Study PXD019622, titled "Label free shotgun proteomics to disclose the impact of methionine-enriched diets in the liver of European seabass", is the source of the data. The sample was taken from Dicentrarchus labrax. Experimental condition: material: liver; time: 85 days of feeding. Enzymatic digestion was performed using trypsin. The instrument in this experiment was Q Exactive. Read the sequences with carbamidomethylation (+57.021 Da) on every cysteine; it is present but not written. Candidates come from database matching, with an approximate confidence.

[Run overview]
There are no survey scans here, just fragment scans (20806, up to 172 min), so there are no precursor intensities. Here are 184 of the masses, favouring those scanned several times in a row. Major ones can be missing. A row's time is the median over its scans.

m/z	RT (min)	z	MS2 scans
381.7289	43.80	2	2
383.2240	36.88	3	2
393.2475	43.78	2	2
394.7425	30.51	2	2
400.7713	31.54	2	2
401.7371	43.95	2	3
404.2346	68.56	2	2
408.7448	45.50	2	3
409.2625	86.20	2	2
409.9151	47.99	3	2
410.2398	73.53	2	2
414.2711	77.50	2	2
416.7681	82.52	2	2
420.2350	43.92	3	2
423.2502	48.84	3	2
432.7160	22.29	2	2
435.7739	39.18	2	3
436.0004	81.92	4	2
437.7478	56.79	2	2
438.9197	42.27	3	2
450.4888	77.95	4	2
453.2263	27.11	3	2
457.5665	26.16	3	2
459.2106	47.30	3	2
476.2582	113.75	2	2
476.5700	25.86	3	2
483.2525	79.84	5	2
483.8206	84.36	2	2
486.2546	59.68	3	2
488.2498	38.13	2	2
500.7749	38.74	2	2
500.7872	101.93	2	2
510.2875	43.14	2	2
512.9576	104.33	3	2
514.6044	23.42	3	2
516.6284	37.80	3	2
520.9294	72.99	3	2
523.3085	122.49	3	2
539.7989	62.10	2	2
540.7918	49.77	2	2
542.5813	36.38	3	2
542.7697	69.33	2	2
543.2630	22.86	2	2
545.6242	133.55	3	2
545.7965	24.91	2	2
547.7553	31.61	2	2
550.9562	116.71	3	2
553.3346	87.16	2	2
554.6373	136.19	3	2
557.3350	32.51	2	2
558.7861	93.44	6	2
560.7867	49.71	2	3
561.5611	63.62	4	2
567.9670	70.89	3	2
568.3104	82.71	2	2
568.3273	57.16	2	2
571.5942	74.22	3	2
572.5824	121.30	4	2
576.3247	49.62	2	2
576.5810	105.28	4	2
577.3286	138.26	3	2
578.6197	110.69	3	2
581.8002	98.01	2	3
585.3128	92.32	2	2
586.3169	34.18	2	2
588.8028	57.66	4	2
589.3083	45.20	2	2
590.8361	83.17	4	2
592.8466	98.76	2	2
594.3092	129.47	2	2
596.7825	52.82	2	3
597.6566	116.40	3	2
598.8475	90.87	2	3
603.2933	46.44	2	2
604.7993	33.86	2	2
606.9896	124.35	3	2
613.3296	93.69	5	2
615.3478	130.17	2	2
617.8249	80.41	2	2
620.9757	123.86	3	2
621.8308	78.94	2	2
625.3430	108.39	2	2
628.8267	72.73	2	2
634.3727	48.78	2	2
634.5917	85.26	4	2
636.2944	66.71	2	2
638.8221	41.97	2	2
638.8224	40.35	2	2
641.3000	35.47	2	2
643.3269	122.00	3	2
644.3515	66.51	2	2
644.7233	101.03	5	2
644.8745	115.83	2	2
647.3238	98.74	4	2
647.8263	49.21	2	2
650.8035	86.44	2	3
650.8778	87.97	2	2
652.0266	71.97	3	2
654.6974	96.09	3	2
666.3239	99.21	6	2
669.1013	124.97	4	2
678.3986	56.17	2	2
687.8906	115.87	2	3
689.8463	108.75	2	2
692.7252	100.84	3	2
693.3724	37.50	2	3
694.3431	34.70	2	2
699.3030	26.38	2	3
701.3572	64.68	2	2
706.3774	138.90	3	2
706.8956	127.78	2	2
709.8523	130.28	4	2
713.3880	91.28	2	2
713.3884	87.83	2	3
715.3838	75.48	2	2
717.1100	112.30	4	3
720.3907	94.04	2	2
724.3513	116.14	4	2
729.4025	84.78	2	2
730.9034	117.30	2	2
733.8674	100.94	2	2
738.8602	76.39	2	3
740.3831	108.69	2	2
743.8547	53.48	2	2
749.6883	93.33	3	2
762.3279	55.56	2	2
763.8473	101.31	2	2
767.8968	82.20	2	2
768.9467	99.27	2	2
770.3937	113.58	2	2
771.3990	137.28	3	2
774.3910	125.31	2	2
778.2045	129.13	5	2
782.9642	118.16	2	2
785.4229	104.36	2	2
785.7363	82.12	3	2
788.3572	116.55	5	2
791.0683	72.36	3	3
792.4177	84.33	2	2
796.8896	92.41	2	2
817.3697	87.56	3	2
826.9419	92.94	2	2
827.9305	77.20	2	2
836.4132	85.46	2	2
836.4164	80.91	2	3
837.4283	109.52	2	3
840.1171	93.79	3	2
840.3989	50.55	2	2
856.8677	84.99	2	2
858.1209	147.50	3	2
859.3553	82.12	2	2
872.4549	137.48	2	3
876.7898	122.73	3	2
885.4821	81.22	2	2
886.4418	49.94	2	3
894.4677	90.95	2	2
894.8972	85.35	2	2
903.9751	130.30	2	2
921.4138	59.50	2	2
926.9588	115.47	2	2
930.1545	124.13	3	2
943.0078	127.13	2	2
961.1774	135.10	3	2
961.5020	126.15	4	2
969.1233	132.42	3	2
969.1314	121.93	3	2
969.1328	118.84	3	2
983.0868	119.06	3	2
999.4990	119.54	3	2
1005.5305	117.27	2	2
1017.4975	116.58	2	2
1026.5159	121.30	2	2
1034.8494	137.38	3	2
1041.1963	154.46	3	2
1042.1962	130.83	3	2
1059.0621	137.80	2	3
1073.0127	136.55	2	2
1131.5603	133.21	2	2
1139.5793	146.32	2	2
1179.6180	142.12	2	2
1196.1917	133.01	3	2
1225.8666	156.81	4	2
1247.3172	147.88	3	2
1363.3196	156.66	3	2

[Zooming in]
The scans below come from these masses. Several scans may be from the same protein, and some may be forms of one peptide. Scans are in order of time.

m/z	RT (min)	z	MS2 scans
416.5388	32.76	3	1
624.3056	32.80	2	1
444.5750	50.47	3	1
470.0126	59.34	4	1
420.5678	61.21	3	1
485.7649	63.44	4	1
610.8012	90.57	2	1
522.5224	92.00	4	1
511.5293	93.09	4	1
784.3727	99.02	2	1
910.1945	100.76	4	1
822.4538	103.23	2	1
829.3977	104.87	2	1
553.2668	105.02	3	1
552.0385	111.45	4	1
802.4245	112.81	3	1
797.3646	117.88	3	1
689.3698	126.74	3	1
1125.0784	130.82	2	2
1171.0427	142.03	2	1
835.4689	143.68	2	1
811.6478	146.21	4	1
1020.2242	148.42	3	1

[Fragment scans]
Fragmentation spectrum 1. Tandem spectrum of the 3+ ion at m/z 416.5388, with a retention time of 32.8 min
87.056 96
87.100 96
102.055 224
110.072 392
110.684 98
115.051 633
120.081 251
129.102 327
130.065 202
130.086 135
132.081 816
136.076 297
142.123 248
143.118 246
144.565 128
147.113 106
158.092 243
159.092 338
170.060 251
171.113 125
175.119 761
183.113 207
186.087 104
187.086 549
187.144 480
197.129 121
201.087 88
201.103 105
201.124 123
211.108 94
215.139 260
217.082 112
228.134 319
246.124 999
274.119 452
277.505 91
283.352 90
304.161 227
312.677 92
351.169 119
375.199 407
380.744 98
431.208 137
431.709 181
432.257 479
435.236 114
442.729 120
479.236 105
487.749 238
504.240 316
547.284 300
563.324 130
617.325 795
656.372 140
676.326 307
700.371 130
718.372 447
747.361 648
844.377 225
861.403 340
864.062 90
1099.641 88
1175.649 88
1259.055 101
Best hit: SWLNAEDKER
ID confidence: 99%
Protein: Sulfotransferase (LOC127373582, A0A8C4HRN8)
Marked peaks: a2 at 246.12 | y1 at 175.12 | y6 at 747.36 | y3 at 432.26 | b2 at 274.12 | y7 at 861.40 | imm. W at 159.09 | y5 at 676.33 | y4 at 547.28 | y1-NH3 at 158.09 | y8 2+ at 487.75 | y2 at 304.16 | y7-NH3 at 844.38 | imm. E at 102.06 | y7 2+ at 431.21 | y8-NH3 2+ at 479.24 | imm. N at 87.06

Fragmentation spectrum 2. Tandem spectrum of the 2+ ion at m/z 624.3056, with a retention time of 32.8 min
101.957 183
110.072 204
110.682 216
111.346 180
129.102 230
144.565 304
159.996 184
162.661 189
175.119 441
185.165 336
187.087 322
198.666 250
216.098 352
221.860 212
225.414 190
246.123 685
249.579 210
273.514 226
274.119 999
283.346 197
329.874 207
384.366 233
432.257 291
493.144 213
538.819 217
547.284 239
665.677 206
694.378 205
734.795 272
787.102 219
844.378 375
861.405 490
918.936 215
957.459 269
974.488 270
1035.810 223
Same neutral mass as scan 1, at another charge and at about the same time. Recurring here: that scan's b2, y1, y3, y4 and y7.
Best hit: SWLNAEDKER
ID confidence: 99%
Protein: Sulfotransferase (LOC127373582, A0A8C4HRN8)
Marked peaks: b2 at 274.12 | a2 at 246.12 | y7 at 861.41 | y1 at 175.12 | y7-NH3 at 844.38 | y3 at 432.26 | y8 at 974.49 | y8-NH3 at 957.46 | y4 at 547.28

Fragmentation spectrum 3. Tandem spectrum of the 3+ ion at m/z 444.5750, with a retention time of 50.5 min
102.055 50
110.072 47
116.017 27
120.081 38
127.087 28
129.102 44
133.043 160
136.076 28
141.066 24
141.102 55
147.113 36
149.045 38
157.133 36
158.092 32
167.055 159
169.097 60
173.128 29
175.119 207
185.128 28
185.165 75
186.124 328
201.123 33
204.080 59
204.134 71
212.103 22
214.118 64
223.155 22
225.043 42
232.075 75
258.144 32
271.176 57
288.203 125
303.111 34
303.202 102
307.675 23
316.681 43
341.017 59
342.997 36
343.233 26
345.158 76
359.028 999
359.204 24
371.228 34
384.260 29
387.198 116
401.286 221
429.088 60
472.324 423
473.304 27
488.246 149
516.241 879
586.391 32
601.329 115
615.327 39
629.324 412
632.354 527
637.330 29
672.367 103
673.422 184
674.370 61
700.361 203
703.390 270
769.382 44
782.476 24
Best hit: RTEEIACALIR
ID confidence: 99%
Protein: Alanine--tRNA ligase (AARS, A0A8P4FW16)
Marked peaks: b4 at 516.24 | y5 at 632.35 | y4 at 472.32 | b5 at 629.32 | y6 at 703.39 | y3 at 401.29 | y1 at 175.12 | b6 at 700.36 | imm. C(cam) at 133.04 | a4 at 488.25 | y2 at 288.20 | b3 at 387.20 | a5 at 601.33 | a6 at 672.37 | int(IAC) at 345.16 | int(AC) at 232.08 | int(AC-CO) at 204.08 | y2-NH3 at 271.18 | imm. E at 102.06 | y5 2+ at 316.68 | y5-NH3 at 615.33 | int(IA-CO) at 157.13 | int(ACA) at 303.11 | y1-NH3 at 158.09 | y3-NH3 at 384.26 | int(IA) at 185.13 | a3 at 359.20

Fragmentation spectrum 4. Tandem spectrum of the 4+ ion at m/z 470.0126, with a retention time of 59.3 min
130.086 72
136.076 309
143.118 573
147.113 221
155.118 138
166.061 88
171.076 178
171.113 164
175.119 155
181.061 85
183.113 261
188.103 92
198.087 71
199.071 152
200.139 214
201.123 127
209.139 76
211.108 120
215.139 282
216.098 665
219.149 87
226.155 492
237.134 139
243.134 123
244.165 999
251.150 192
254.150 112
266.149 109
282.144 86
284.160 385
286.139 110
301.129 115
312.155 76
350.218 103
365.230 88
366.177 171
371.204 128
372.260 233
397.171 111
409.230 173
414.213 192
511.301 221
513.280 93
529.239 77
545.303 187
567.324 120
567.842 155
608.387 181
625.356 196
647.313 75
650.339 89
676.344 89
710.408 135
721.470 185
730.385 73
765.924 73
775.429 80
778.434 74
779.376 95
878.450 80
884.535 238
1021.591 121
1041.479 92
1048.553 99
Best hit: TNIEGIDIHYLHVKPK
ID confidence: 99%
Protein: Epoxide hydrolase (ephx1, A0A8P4KJD3)
Marked peaks: y2 at 244.17 | b2 at 216.10 | int(GI-CO) at 143.12 | y2-H2O at 226.16 | imm. Y at 136.08 | int(IE-CO) at 215.14 | y7 at 884.54 | y3 at 372.26 | y1 at 147.11 | y8 2+ at 511.30 | y10 2+ at 625.36 | int(IHY) at 414.21 | int(IH) at 251.15 | y6 at 721.47 | y5 at 608.39 | int(DIH) at 366.18 | int(GI) at 171.11 | y9 2+ at 567.84 | b2-NH3 at 199.07 | int(HV) at 237.13 | y12 2+ at 710.41 | int(IE) at 243.13 | y8 at 1021.59 | int(HY) at 301.13 | int(GID) at 286.14 | int(LHV) at 350.22 | int(YLHV) at 513.28 | a2 at 188.10 | int(HVK) at 365.23 | int(DIHY) at 529.24 | b3-NH3 at 312.16 | int(HV-CO) at 209.14 | y13-H2O 2+ at 765.92 | y1-NH3 at 130.09 | b2-H2O at 198.09

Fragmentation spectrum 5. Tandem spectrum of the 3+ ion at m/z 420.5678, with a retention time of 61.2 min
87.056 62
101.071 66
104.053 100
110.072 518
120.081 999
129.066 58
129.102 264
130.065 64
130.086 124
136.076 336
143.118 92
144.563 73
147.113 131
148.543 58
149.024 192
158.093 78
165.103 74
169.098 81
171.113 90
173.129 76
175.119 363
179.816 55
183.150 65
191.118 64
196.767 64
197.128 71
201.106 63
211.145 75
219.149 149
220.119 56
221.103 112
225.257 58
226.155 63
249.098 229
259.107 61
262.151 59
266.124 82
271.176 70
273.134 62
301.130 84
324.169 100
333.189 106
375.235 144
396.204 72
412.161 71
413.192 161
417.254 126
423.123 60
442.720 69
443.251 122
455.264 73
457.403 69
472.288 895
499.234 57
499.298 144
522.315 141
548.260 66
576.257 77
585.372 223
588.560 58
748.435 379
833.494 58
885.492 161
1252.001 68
Best hit: VFQHYLPSIR
ID confidence: 99%
Protein: Guanine nucleotide binding protein (G protein), alpha 13b (gna13b, A0A8C4F886)
Marked peaks: imm. F at 120.08 | y4 at 472.29 | imm. H at 110.07 | y6 at 748.44 | y1 at 175.12 | imm. Y at 136.08 | y5 at 585.37 | int(FQH) at 413.19 | y7 at 885.49 | a2 at 219.15 | y3 at 375.24 | y7 2+ at 443.25 | int(HY) at 301.13 | int(QH) at 266.12 | y1-NH3 at 158.09 | int(FQHY) at 576.26 | int(LP) at 211.15 | y4-NH3 at 455.26 | y2-NH3 at 271.18 | imm. Q at 101.07 | int(LP-CO) at 183.15 | int(HY-CO) at 273.13

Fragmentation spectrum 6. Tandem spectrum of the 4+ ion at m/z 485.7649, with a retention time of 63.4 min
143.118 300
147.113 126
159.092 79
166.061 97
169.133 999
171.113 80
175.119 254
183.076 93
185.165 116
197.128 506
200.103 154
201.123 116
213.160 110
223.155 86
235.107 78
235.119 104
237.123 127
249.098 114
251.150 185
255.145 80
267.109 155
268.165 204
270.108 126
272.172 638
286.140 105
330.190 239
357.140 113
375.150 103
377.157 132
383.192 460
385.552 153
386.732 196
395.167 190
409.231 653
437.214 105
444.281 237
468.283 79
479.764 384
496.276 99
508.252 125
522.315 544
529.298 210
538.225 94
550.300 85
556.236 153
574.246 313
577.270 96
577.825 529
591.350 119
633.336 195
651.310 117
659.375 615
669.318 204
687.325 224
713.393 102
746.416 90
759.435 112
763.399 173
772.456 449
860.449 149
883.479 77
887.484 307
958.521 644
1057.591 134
Best hit: AQGTTDIVPVADIHIHPR
ID confidence: 99%
Protein: trypsin (cfi, A0A8C4H1E1)
Marked peaks: int(VP-CO) at 169.13 | y3 at 409.23 | y8 at 958.52 | y2 at 272.17 | y5 at 659.38 | y4 at 522.32 | y10 2+ at 577.83 | int(VP) at 197.13 | int(PVAD) at 383.19 | y6 at 772.46 | y8 2+ at 479.76 | b6 at 574.25 | y7 at 887.48 | int(VA-CO) at 143.12 | y1 at 175.12 | y5 2+ at 330.19 | b7 at 687.33 | y9 2+ at 529.30 | int(PVA) at 268.17 | b7-H2O at 669.32 | y6 2+ at 386.73 | int(PVADIH) at 633.34 | int(IH) at 251.15 | b2 at 200.10 | y10 3+ at 385.55 | b6-H2O at 556.24 | y9 at 1057.59 | int(IV-CO) at 185.17 | int(IV) at 213.16 | int(ADIH) at 437.21 | int(VAD) at 286.14 | int(HP) at 235.12 | int(GTTD) at 375.15 | int(PVADI) at 496.28 | b2-NH3 at 183.08 | int(IH-CO) at 223.16 | y2-NH3 at 255.15 | int(VA) at 171.11

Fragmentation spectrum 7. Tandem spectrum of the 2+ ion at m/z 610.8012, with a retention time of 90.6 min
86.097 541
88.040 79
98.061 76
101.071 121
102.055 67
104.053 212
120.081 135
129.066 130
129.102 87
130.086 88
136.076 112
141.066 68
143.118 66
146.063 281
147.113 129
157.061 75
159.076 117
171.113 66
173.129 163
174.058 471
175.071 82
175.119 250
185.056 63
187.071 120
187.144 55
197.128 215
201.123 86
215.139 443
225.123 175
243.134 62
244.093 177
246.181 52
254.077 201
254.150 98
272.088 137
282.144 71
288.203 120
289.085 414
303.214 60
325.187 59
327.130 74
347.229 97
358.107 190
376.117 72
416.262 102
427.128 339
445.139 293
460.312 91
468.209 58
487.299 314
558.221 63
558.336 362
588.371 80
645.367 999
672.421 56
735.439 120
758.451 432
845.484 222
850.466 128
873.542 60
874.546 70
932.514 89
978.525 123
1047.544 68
Best hit: (+42.01)-MDSSLSAAQIR
ID confidence: 99%
Protein: Alanine--tRNA ligase (AARS, A0A8P4FW16)
Marked peaks: y6 at 645.37 | imm. L/I at 86.10 | b1 at 174.06 | y7 at 758.45 | b2 at 289.09 | y5 at 558.34 | y4 at 487.30 | b4-H2O at 445.14 | a1 at 146.06 | y1 at 175.12 | y8 at 845.48 | imm. M at 104.05 | b3-H2O at 358.11 | int(SL-CO) at 173.13 | imm. Q at 101.07 | y2 at 288.20 | int(SA) at 159.08 | y3 at 416.26 | y9 at 932.51 | int(SL) at 201.12 | int(SS) at 175.07 | imm. D at 88.04 | int(SS-H2O) at 157.06 | b3 at 376.12 | y10 at 1047.54 | int(SA-H2O) at 141.07 | b5-H2O at 558.22
Likely interfering peptide: ELGADFQLTVK/2 at m/z 610.83, with y1 at 147.11 | b2 at 243.13 | y2 at 246.18 | y3 at 347.23 | y4 at 460.31 | y5 at 588.37 | y6 at 735.44 | y7 at 850.47 | y9 at 978.53

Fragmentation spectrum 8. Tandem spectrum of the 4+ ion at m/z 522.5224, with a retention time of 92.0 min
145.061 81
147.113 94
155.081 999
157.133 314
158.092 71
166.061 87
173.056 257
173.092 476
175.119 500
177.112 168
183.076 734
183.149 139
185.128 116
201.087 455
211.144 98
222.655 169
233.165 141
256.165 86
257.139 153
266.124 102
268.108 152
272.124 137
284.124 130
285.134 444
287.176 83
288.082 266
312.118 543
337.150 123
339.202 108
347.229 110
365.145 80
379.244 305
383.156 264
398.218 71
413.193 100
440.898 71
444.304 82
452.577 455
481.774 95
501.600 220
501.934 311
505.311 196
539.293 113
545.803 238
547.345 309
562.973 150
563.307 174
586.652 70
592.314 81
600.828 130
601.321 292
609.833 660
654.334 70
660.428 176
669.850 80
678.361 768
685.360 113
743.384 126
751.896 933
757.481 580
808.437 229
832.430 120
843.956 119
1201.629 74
Best hit: EAEAAIFHQQLFEELRR
ID confidence: 99%
Protein: Pyruvate kinase (pklr, A0A8C4GJQ6)
Marked peaks: y11 2+ at 751.90 | y10 2+ at 678.36 | b2-H2O at 183.08 | y9 2+ at 609.83 | b3-H2O at 312.12 | y1 at 175.12 | a2 at 173.09 | y10 3+ at 452.58 | b2 at 201.09 | int(FH) at 285.13 | int(AI-CO) at 157.13 | y11 3+ M+1 at 501.93 | y9-NH3 2+ at 601.32 | b4-H2O at 383.16 | y8 2+ at 545.80 | y12 2+ at 808.44 | y11 3+ at 501.60 | y13 3+ M+1 at 563.31 | y3 2+ at 222.66 | int(FH-CO) at 257.14 | y13 3+ at 562.97 | int(AEA) at 272.12 | y9-H2O 2+ at 600.83 | y11-NH3 2+ at 743.38 | y6-NH3 at 832.43 | y13 2+ at 843.96 | int(AI) at 185.13 | y12 3+ at 539.29 | y5-NH3 at 685.36 | int(HQ) at 266.12 | int(FHQ) at 413.19 | y7 2+ at 481.77 | int(AAI) at 256.17 | y4 2+ at 287.18 | y3 at 444.30 | y10-NH3 2+ at 669.85 | y9-NH3 at 1201.63 | int(IFH) at 398.22 | y1-NH3 at 158.09 | y14 3+ at 586.65

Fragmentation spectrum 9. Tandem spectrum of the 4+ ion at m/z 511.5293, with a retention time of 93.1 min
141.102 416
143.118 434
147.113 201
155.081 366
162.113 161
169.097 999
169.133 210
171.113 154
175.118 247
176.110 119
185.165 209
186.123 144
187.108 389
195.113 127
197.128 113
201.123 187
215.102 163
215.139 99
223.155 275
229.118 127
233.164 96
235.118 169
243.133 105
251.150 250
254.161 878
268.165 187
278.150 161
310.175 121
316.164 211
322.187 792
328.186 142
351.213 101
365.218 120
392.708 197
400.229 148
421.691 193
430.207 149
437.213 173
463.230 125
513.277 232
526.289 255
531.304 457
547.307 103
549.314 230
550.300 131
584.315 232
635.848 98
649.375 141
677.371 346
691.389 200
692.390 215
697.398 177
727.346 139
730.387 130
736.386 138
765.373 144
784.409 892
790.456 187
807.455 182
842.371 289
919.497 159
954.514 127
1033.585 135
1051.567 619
Best hit: RPPPTQPAFPGLPHIDFR
ID confidence: 99%
Protein: Ubiquitin-like domain-containing protein (ddi2, A0A8C4NZQ8)
Marked peaks: y6 at 784.41 | b2 at 254.16 | y2 at 322.19 | y9 at 1051.57 | b5-H2O at 531.30 | b6 at 677.37 | y9 2+ at 526.29 | y1 at 175.12 | b5 at 549.31 | int(PAF) at 316.16 | y6 2+ at 392.71 | int(PGL) at 268.17 | y3 at 437.21 | a6 at 649.38 | y4 at 550.30 | y8 at 954.51 | int(PHID) at 463.23 | int(PGLP) at 365.22 | b3 2+ at 176.11 | b3 at 351.21

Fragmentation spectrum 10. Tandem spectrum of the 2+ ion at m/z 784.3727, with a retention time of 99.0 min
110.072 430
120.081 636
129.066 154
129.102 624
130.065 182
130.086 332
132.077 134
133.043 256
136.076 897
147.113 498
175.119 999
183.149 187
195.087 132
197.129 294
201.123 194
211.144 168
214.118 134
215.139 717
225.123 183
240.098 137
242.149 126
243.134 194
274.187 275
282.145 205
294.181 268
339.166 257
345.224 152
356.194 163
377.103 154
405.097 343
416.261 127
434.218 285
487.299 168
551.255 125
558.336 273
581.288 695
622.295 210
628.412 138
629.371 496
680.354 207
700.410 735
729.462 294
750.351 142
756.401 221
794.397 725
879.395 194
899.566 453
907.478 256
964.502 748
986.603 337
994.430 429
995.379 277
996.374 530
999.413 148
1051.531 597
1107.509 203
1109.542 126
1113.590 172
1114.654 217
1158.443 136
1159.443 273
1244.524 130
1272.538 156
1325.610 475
Best hit: EIGGCSGLNVFCVR
ID confidence: 99%
Protein: Leucine rich repeat containing 1 (A0A8C4IBK8)
Marked peaks: y1 at 175.12 | y8 at 964.50 | y6 at 794.40 | a2 at 215.14 | y4 at 581.29 | imm. F at 120.08 | y9 at 1051.53 | y12 at 1325.61 | y3 at 434.22 | y2 at 274.19 | b4-H2O at 339.17 | imm. C(cam) at 133.04 | y7 at 907.48 | y5 at 680.35 | b3-H2O at 282.15 | b2 at 243.13 | b2-H2O at 225.12

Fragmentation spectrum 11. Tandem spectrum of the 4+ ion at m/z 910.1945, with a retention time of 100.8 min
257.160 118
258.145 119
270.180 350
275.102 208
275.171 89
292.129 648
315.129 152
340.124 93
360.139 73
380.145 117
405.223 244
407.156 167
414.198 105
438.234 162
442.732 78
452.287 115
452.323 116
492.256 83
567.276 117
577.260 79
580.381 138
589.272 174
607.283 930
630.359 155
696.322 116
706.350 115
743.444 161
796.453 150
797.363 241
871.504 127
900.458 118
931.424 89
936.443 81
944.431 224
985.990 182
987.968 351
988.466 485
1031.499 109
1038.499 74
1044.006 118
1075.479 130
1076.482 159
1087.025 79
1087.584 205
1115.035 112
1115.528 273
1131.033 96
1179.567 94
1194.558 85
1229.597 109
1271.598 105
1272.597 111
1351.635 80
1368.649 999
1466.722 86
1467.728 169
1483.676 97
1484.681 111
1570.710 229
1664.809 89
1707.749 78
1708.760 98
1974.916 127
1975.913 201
Best hit: YQKPIIQSEYGADAVPGLHSDPPVMFTEEYQK
ID confidence: 99%
Protein: Beta-glucuronidase (LOC127364020, A0A8C4ESW4)
Marked peaks: y11 at 1368.65 | int(PGLHSD) at 607.28 | b2 at 292.13 | y17 2+ M+1 at 988.47 | y17 2+ at 987.97 | int(PGLH) at 405.22 | y6 at 797.36 | y13 at 1570.71 | y7 at 944.43 | b2-NH3 at 275.10 | b9 at 1087.58 | y17 M+1 at 1975.91 | int(YGAD) at 407.16 | y3 at 438.23 | b6 at 743.44 | y8 M+1 at 1076.48 | b5 at 630.36 | int(GADA) at 315.13 | y8 at 1075.48 | y17 at 1974.92 | b7 at 871.50 | y2-NH3 at 258.15 | y2-H2O at 257.16 | b17-H2O 2+ at 900.46 | y4 at 567.28 | int(SEY) at 380.15 | y5 at 696.32 | int(KPII) at 452.32 | int(PIIQ) at 452.29 | y12 M+1 at 1484.68 | y10 M+1 at 1272.60 | y10 at 1271.60 | y14 M+1 at 1708.76 | y12 at 1483.68 | int(HSD) at 340.12 | y30-H2O 2+ at 1664.81 | y2 at 275.17 | y22 2+ at 1194.56 | int(PGLHS) at 492.26 | y11-NH3 at 1351.64 | y14 at 1707.75 | int(TEE) at 360.14

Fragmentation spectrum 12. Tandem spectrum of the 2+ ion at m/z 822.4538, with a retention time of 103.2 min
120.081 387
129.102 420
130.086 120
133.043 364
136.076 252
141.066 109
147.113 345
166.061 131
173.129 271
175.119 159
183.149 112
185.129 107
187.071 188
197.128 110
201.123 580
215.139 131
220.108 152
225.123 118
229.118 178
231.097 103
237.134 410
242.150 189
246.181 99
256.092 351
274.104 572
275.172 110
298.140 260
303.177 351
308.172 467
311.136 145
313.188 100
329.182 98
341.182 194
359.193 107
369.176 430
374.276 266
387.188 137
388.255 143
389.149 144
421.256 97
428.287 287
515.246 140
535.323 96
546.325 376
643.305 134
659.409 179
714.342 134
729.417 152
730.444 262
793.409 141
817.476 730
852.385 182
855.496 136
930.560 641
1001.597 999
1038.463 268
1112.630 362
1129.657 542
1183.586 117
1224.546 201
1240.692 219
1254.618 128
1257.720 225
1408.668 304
Best hit: ADSLQQALSALGDKVK
ID confidence: 99%
Protein: Alanine--tRNA ligase (AARS, A0A8P4FW16)
Marked peaks: y10 at 1001.60 | y8 at 817.48 | y9 at 930.56 | int(SL) at 201.12 | b3 at 274.10 | y11 at 1129.66 | b4-H2O at 369.18 | y1-H2O at 129.10 | y5 at 546.33 | y11-NH3 at 1112.63 | b3-H2O at 256.09 | y1 at 147.11 | int(SL-CO) at 173.13 | y3 at 374.28 | y7 at 730.44 | y12 at 1257.72 | y12-NH3 at 1240.69 | int(LQ) at 242.15 | b2 at 187.07 | y6 at 659.41 | y14 2+ at 729.42 | b5 at 515.25 | b4 at 387.19 | b6 at 643.31 | b7 at 714.34 | y1-NH3 at 130.09 | a4 at 359.19 | int(AL) at 185.13 | int(QAL) at 313.19 | y2 at 246.18 | int(SLQ) at 329.18

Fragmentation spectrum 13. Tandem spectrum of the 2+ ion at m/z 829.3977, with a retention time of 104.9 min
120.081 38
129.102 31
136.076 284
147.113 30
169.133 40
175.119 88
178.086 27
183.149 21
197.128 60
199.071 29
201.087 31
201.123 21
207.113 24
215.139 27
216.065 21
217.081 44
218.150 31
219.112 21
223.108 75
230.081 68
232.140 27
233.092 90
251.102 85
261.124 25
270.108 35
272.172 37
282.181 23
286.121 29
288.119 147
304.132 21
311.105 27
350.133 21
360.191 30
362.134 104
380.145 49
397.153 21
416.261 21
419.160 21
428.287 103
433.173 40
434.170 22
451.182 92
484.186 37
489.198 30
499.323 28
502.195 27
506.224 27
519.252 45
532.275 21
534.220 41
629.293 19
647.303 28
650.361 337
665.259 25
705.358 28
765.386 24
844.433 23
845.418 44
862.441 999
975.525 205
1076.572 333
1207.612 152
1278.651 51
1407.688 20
Best hit: YSEAMTLPDSFIQR
ID confidence: 99%
Protein: Pyruvate kinase (pklr, A0A8C4GJQ6)
Marked peaks: y7 at 862.44 | y5 at 650.36 | y9 at 1076.57 | imm. Y at 136.08 | y8 at 975.53 | y10 at 1207.61 | int(SEA) at 288.12 | b3-H2O at 362.13 | b4 at 451.18 | b2-H2O at 233.09 | y1 at 175.12 | b2 at 251.10 | a2 at 223.11 | int(TL-H2O) at 197.13 | y11 at 1278.65 | b3 at 380.15 | int(SE) at 217.08 | y7-NH3 at 845.42 | b4-H2O at 433.17 | imm. F at 120.08 | int(SEA-H2O) at 270.11 | int(EA) at 201.09 | int(AMT-H2O) at 286.12 | int(SE-H2O) at 199.07 | int(TL) at 215.14 | b6-H2O at 665.26 | y6 at 765.39 | y7-H2O at 844.43 | y3 at 416.26 | int(DSF) at 350.13 | int(SEAM) at 419.16 | int(AMT) at 304.13 | y12 at 1407.69

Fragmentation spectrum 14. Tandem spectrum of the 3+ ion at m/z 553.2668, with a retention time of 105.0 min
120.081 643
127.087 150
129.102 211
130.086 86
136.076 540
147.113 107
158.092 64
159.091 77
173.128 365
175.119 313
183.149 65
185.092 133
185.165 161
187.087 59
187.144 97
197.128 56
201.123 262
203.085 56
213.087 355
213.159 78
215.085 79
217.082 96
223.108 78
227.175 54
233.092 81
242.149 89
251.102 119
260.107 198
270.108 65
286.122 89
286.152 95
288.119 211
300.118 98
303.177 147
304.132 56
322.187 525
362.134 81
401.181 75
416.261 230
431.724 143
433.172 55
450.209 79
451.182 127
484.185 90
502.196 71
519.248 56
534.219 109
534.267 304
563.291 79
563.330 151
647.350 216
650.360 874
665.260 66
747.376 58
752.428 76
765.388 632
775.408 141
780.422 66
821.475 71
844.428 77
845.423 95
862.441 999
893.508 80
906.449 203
Same neutral mass as scan 13, in a different charge state and at about the same time. Shared peaks include scan 13's b2, b4, y1, y3, y5, y6 and y7.
Best hit: YSEAMTLPDSFIQR
ID confidence: 99%
Protein: Pyruvate kinase (pklr, A0A8C4GJQ6)
Marked peaks: y7 at 862.44 | y5 at 650.36 | imm. F at 120.08 | y6 at 765.39 | imm. Y at 136.08 | int(PD) at 213.09 | y1 at 175.12 | y3 at 416.26 | int(SEA) at 288.12 | y4 at 563.33 | y2 at 303.18 | y7 2+ at 431.72 | int(PD-CO) at 185.09 | b4 at 451.18 | b2 at 251.10 | int(PDS) at 300.12 | int(SE) at 217.08 | y2-NH3 at 286.15 | int(AMT-H2O) at 286.12 | int(IQ) at 242.15 | b3-H2O at 362.13 | b2-H2O at 233.09 | a2 at 223.11 | y7-H2O at 844.43 | b6-H2O at 665.26 | int(SEA-H2O) at 270.11 | y1-NH3 at 158.09 | y6-H2O at 747.38 | int(AM) at 203.09 | int(AMT) at 304.13 | b4-H2O at 433.17
Likely interfering peptide: SLMQLPDFR/2 at m/z 553.79, with b2 at 201.12 | y2 at 322.19 | y4 at 534.27 | y5 at 647.35 | y6 at 775.41 | y7 at 906.45

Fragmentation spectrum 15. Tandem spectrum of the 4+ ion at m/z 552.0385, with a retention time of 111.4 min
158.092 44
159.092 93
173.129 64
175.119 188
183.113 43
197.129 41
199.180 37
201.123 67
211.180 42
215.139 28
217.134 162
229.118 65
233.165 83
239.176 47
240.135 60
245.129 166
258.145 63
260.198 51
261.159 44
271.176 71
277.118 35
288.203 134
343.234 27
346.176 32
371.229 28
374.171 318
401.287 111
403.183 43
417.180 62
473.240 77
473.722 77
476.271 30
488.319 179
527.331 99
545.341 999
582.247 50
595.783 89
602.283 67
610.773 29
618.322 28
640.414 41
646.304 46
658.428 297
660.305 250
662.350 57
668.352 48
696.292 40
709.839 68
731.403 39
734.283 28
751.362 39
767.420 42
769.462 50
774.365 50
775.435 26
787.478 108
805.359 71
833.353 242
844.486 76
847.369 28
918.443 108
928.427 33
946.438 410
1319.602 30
Best hit: VTEHDGGHLPFEVEIGSLIR
ID confidence: 99%
Protein: Beta-glucuronidase (LOC127364020, A0A8C4ESW4)
Marked peaks: y5 at 545.34 | b9 at 946.44 | int(PFE) at 374.17 | y6 at 658.43 | b12 2+ at 660.31 | b8 at 833.35 | y1 at 175.12 | y4 at 488.32 | int(PF) at 245.13 | int(PF-CO) at 217.13 | y2 at 288.20 | y3 at 401.29 | a9 at 918.44 | y5-H2O at 527.33 | b11 2+ at 595.78 | b9 2+ at 473.72 | int(PFEV) at 473.24 | y2-NH3 at 271.18 | a8 at 805.36 | b13 2+ at 709.84 | b2 at 201.12 | b17 3+ at 602.28 | int(EV) at 229.12 | a2 at 173.13 | int(IGS) at 258.15 | b8 2+ at 417.18 | int(IGS-H2O) at 240.14 | y7-H2O at 769.46 | b14 2+ at 774.37 | b5 at 582.25 | y1-NH3 at 158.09 | b2-H2O at 183.11 | y6-H2O at 640.41 | b7 at 696.29 | int(FE) at 277.12 | b9-H2O at 928.43 | b12 at 1319.60 | int(IGSL) at 371.23

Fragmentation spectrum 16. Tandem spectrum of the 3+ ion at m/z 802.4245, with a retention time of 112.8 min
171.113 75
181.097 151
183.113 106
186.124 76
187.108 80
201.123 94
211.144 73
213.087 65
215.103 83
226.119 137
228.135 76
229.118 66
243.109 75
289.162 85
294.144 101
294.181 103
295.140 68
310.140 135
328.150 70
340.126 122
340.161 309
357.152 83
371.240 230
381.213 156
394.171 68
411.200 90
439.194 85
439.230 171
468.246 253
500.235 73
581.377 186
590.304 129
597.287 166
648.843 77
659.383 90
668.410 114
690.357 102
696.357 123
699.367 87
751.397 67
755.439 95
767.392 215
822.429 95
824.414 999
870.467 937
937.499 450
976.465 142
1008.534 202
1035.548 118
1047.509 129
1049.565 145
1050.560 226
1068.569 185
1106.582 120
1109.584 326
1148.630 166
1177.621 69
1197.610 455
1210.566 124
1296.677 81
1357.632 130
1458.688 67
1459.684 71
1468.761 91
Best hit: RLTPLSSDPTEVTAIGAVESSFK
ID confidence: 99%
Protein: Pyruvate kinase (pklr, A0A8C4GJQ6)
Marked peaks: y8 at 824.41 | b8 at 870.47 | b11 at 1197.61 | y9 at 937.50 | y11 at 1109.58 | y4 at 468.25 | b3 at 371.24 | b10-H2O at 1050.56 | y7 at 767.39 | y10 at 1008.53 | b5 at 581.38 | b10 at 1068.57 | y5 at 597.29 | y3 at 381.21 | int(PTE-H2O) at 310.14 | b11-H2O 2+ at 590.30 | y6 at 696.36 | b6 at 668.41 | int(LS-H2O) at 183.11 | y2 at 294.18 | b13-H2O 2+ at 690.36 | b7 at 755.44 | int(LS) at 201.12 | b14 at 1468.76 | b13 2+ at 699.37 | b12 at 1296.68 | b12 2+ at 648.84 | b3 2+ at 186.12 | int(GAV) at 228.14 | int(IG) at 171.11 | int(PLSSD) at 500.24 | int(PL) at 211.14 | int(PTE) at 328.15 | int(EV) at 229.12 | int(DP) at 213.09

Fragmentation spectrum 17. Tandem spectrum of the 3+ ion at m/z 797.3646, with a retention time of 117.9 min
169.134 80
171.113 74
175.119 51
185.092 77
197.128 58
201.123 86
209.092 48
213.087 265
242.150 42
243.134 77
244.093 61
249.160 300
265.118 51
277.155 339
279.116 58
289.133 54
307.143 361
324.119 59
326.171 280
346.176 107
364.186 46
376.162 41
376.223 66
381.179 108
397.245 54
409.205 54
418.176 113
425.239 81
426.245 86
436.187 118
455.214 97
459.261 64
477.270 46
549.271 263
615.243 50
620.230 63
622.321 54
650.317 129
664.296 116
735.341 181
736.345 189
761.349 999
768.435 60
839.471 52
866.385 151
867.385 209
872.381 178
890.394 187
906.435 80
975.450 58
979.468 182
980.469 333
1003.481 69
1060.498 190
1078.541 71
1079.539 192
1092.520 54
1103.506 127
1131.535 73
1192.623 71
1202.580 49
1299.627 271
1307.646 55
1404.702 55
Best hit: LYVTYFGGNEDAGLEPDLECK
ID confidence: 99%
Protein: Alanine--tRNA ligase (AARS, A0A8P4FW16)
Marked peaks: y6 at 761.35 | y2 at 307.14 | b2 at 277.16 | a2 at 249.16 | int(PDL) at 326.17 | int(PD) at 213.09 | y4 at 549.27 | y9 at 1060.50 | y7 at 890.39 | y7-H2O at 872.38 | y3 at 436.19 | y5 at 664.30 | y3-H2O at 418.18 | y6 2+ at 381.18 | int(YVT-H2O) at 346.18 | int(LEPD) at 455.21 | int(VT) at 201.12 | int(LE) at 243.13 | int(PD-CO) at 185.09 | int(GL) at 171.11 | y10 at 1131.54 | y8 at 1003.48 | b3 at 376.22 | b4-H2O at 459.26 | int(NE) at 244.09 | y2-H2O at 289.13 | b5-H2O at 622.32 | int(TY) at 265.12 | int(PDLEC) at 615.24 | int(YVT) at 364.19 | b4 at 477.27 | int(AGL) at 242.15 | int(FGGN) at 376.16
Likely interfering peptide: LAM(+15.99)QEFMILPVGAANFHEAMR/3 at m/z 798.06, with y1 at 175.12 | y8 at 975.45 | y10 at 1103.51 | y11 at 1202.58 | y12 at 1299.63

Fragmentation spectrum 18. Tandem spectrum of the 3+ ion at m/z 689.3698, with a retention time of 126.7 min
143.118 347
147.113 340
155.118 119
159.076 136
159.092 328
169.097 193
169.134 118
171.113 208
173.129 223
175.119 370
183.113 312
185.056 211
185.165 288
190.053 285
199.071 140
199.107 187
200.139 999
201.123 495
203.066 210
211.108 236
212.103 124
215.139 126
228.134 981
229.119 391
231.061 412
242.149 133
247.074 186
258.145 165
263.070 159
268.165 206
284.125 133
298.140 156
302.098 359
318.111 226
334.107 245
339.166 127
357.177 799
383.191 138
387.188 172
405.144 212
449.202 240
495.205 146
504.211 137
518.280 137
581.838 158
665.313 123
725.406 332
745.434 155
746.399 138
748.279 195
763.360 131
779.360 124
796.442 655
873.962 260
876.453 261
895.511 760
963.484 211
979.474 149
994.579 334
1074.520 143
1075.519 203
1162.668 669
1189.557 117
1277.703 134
Best hit: NLEVYGLDPAVVATALQHR
ID confidence: 99%
Protein: Eukaryotic translation initiation factor 2D (A0A8C4F157)
Marked peaks: a2 at 200.14 | b2 at 228.13 | b3 at 357.18 | y8 at 895.51 | y11 at 1162.67 | y7 at 796.44 | y1 at 175.12 | y9 at 994.58 | y6 at 725.41 | int(EVYG) at 449.20 | b2-NH3 at 211.11 | int(PAV) at 268.17 | y11 2+ at 581.84 | int(GLDP) at 383.19 | y12 at 1277.70 | int(DPA) at 284.13 | b3-H2O at 339.17

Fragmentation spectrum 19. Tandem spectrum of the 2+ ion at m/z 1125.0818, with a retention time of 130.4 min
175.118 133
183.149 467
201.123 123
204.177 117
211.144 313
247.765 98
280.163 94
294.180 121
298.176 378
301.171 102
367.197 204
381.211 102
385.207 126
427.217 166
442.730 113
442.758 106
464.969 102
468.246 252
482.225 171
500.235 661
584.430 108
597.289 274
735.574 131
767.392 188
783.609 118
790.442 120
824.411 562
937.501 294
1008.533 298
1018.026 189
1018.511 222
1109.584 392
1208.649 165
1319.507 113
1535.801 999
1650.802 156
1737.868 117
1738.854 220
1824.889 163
Against scan 16, the neutral mass is about 156.10 Da lighter. The peaks in common include that scan's y3, y4, y5, y7, y8, y9, y10 and y11.
Best hit: LTPLSSDPTEVTAIGAVESSFK
ID confidence: 99%
Protein: Pyruvate kinase (pklr, A0A8C4GJQ6)
Marked peaks: y15 at 1535.80 | int(PLSSD) at 500.24 | y8 at 824.41 | int(PL-CO) at 183.15 | y11 at 1109.58 | int(PLS) at 298.18 | int(PL) at 211.14 | y10 at 1008.53 | y9 at 937.50 | y5 at 597.29 | y4 at 468.25 | y20 2+ at 1018.03 | y7 at 767.39 | int(PTEV) at 427.22 | y12 at 1208.65 | y18 at 1824.89 | y16 at 1650.80 | int(PLSS) at 385.21 | int(LS) at 201.12 | y2 at 294.18 | y17 at 1737.87 | y3 at 381.21 | int(PLS-H2O) at 280.16

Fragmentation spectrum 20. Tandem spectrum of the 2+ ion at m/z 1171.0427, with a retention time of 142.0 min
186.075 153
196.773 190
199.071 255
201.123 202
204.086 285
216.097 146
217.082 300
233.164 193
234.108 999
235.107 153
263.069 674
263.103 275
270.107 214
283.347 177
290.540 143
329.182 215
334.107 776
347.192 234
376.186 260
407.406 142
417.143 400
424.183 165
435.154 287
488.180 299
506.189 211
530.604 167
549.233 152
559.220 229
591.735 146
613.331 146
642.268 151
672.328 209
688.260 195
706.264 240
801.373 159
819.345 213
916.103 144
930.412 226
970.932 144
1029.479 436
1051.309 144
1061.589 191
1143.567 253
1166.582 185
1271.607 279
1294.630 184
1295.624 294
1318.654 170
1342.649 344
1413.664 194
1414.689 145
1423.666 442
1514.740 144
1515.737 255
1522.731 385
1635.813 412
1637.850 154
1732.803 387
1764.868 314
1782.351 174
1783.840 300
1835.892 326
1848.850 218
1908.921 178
Best hit: M(+15.99)DATAAELVEERDTALDFLSQ
ID confidence: 99%
Protein: Malate dehydrogenase (LOC127355049, A0A8C4E2L8)
Marked peaks: y2 at 234.11 | b3 at 334.11 | b2 at 263.07 | y12 at 1423.67 | y14 at 1635.81 | b4-H2O at 417.14 | b16 at 1732.80 | y13 at 1522.73 | y16 at 1835.89 | y15 at 1764.87 | y2-NH3 at 217.08 | b17-CH4SO at 1783.84 | b5-H2O at 488.18 | b4 at 435.15 | int(DF) at 263.10 | int(LDF) at 376.19 | b2-CH4SO at 199.07 | b7 at 706.26 | y3 at 347.19 | b6-H2O at 559.22 | y3-H2O at 329.18 | b3-CH4SO at 270.11 | b8 at 819.35 | b5 at 506.19 | int(LS) at 201.12 | b7-H2O at 688.26 | y11 at 1294.63 | int(DF-CO) at 235.11 | b7-CH4SO at 642.27 | y2-H2O at 216.10

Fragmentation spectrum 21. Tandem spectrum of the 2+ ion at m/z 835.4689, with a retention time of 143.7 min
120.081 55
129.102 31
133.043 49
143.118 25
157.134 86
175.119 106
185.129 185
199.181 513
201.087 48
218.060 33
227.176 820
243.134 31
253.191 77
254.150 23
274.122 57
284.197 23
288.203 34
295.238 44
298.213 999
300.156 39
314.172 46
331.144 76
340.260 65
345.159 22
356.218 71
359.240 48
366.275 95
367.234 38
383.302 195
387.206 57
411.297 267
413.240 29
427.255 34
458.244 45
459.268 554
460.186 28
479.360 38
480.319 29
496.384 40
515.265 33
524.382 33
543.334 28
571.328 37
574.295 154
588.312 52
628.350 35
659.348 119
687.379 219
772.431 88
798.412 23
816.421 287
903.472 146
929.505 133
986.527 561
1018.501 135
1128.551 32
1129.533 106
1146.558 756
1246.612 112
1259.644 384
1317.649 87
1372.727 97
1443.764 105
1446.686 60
Best hit: not identified

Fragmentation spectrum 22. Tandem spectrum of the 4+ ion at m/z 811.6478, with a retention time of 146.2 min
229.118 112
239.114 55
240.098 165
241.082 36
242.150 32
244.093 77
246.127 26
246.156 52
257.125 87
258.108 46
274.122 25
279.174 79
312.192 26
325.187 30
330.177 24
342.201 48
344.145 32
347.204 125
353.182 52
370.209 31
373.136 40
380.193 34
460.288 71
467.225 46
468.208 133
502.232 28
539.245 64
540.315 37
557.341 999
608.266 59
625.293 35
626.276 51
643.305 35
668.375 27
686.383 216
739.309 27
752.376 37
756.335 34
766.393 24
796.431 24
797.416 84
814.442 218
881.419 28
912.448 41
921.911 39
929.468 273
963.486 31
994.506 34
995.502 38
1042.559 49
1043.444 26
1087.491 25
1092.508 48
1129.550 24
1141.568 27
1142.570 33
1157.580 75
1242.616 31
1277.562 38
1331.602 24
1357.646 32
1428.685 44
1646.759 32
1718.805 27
Best hit: QQLDASMADTFLEHLCLLDIDQEPITAR
ID confidence: 90%
Protein: Pyruvate kinase (pklr, A0A8C4GJQ6)
Marked peaks: y5 at 557.34 | y8 at 929.47 | y7 at 814.44 | y6 at 686.38 | b2-NH3 at 240.10 | b4-NH3 at 468.21 | y3 at 347.20 | int(LD) at 229.12 | b2 at 257.13 | y7-NH3 at 797.42 | y5 2+ at 279.17 | int(DQ) at 244.09 | y10 at 1157.58 | y4 at 460.29 | b5-NH3 at 539.25 | b2-H2O at 239.11 | y2 at 246.16 | b3-NH3 at 353.18 | b6-NH3 at 626.28 | y9 at 1042.56 | int(LLD) at 342.20 | b19-H2O 2+ at 1092.51 | b4-H2O at 467.23 | int(QE) at 258.11 | y25-H2O 2+ at 1428.69 | y8-NH3 at 912.45 | int(DQE) at 373.14 | b16-H2O 2+ at 921.91 | y5-NH3 at 540.32 | b6 at 643.31 | b6-H2O at 625.29 | b7-H2O at 756.34 | int(LEH) at 380.19 | int(DID) at 344.15 | int(QL) at 242.15 | b3 at 370.21 | int(CLLD) at 502.23 | y6-H2O at 668.38 | b10-H2O at 1043.44 | int(PIT) at 312.19 | int(LC-CO) at 246.13 | int(LC) at 274.12 | y7-H2O at 796.43 | y3-NH3 at 330.18

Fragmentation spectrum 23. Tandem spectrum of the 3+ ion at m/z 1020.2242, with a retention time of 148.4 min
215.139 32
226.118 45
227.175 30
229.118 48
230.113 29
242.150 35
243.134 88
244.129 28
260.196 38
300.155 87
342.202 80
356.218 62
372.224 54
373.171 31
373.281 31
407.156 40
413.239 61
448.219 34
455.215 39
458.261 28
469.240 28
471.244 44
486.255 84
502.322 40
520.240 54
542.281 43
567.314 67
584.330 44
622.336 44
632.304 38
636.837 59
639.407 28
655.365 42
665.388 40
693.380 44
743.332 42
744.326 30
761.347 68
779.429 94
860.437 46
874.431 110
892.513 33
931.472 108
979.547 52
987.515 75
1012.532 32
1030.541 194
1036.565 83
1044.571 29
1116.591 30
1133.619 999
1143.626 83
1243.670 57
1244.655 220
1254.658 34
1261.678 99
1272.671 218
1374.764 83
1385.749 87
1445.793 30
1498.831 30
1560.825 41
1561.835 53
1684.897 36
Best hit: DKEISSSLAVLELIDAIQPGSINYELIK
ID confidence: 99%
Protein: Plastin-3 (A0A8C4IJ89)
Marked peaks: y10 at 1133.62 | y11-NH3 at 1244.66 | b12 at 1272.67 | b10 at 1030.54 | b9 at 931.47 | y11 at 1261.68 | y6 at 779.43 | int(EI) at 243.13 | int(IDA) at 300.16 | b13 at 1385.75 | b4 at 486.26 | b11 at 1143.63 | y12 at 1374.76 | y9 at 1036.57 | int(VLE) at 342.20 | y10 2+ at 567.31 | int(LEL) at 356.22 | int(AVLE) at 413.24 | b12 2+ at 636.84 | int(INYE) at 520.24 | y14 M+1 at 1561.84 | y8 at 979.55 | int(ID) at 229.12 | b8 at 860.44 | b2-H2O at 226.12 | int(ELID) at 471.24 | b13 2+ at 693.38 | y11-H2O 2+ at 622.34 | y14 at 1560.83 | int(NYE) at 407.16 | y5 at 665.39 | y4 at 502.32 | y2 at 260.20 | int(PGSINY) at 632.30 | b16 at 1684.90 | int(IQ) at 242.15 | b12-H2O at 1254.66 | y7 at 892.51 | int(EI-CO) at 215.14 | b10-H2O at 1012.53 | y3 at 373.28 | b3 at 373.17 | int(LI) at 227.18 | b14 at 1498.83 | y13 at 1445.79 | y10-NH3 at 1116.59 | b2 at 244.13 | int(PGSIN) at 469.24 | a4 at 458.26

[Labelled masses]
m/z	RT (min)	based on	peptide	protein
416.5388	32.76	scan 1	SWLNAEDKER	Sulfotransferase (A0A8C4HRN8)
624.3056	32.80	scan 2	SWLNAEDKER	Sulfotransferase (A0A8C4HRN8)
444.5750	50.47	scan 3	RTEEIACALIR	AARS
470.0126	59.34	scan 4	TNIEGIDIHYLHVKPK	ephx1
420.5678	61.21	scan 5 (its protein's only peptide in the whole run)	VFQHYLPSIR	gna13b (rests on one peptide)
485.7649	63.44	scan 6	AQGTTDIVPVADIHIHPR	cfi
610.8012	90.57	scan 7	(+42.01)-MDSSLSAAQIR	AARS
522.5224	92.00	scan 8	EAEAAIFHQQLFEELRR	pklr
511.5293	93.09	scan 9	RPPPTQPAFPGLPHIDFR	ddi2
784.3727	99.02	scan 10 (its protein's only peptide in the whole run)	EIGGCSGLNVFCVR	Leucine rich repeat containing 1 (A0A8C4IBK8) (rests on one peptide)
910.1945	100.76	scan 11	YQKPIIQSEYGADAVPGLHSDPPVMFTEEYQK	Beta-glucuronidase (A0A8C4ESW4)
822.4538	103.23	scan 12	ADSLQQALSALGDKVK	AARS
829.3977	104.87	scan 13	YSEAMTLPDSFIQR	pklr
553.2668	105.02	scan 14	YSEAMTLPDSFIQR	pklr
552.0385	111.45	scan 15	VTEHDGGHLPFEVEIGSLIR	Beta-glucuronidase (A0A8C4ESW4)
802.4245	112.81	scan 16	RLTPLSSDPTEVTAIGAVESSFK	pklr
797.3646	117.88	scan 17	LYVTYFGGNEDAGLEPDLECK	AARS
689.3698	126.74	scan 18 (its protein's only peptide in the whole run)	NLEVYGLDPAVVATALQHR	Eukaryotic translation initiation factor 2D (A0A8C4F157) (rests on one peptide)
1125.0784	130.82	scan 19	LTPLSSDPTEVTAIGAVESSFK	pklr
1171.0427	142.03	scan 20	M(+15.99)DATAAELVEERDTALDFLSQ	Malate dehydrogenase (A0A8C4E2L8)
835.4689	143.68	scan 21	no label	-
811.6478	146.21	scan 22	QQLDASMADTFLEHLCLLDIDQEPITAR	pklr
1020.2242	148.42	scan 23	DKEISSSLAVLELIDAIQPGSINYELIK	Plastin-3 (A0A8C4IJ89)

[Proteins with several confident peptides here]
- Scans 3, 7, 12 and 17: 4 peptides of Alanine--tRNA ligase (AARS, A0A8P4FW16). These scans cover residues 1-11, 133-153, 651-661 and 767-782 of its 977 residues.
- Scans 8, 13, 14, 16, 19 and 22: 5 peptides of Pyruvate kinase (pklr, A0A8C4GJQ6). These scans cover residues 47-88 and 430-468 of its 577 residues.
- Scans 11 and 15: 2 peptides of Beta-glucuronidase (LOC127364020, A0A8C4ESW4). These scans cover residues 150-169 and 542-573 of its 656 residues.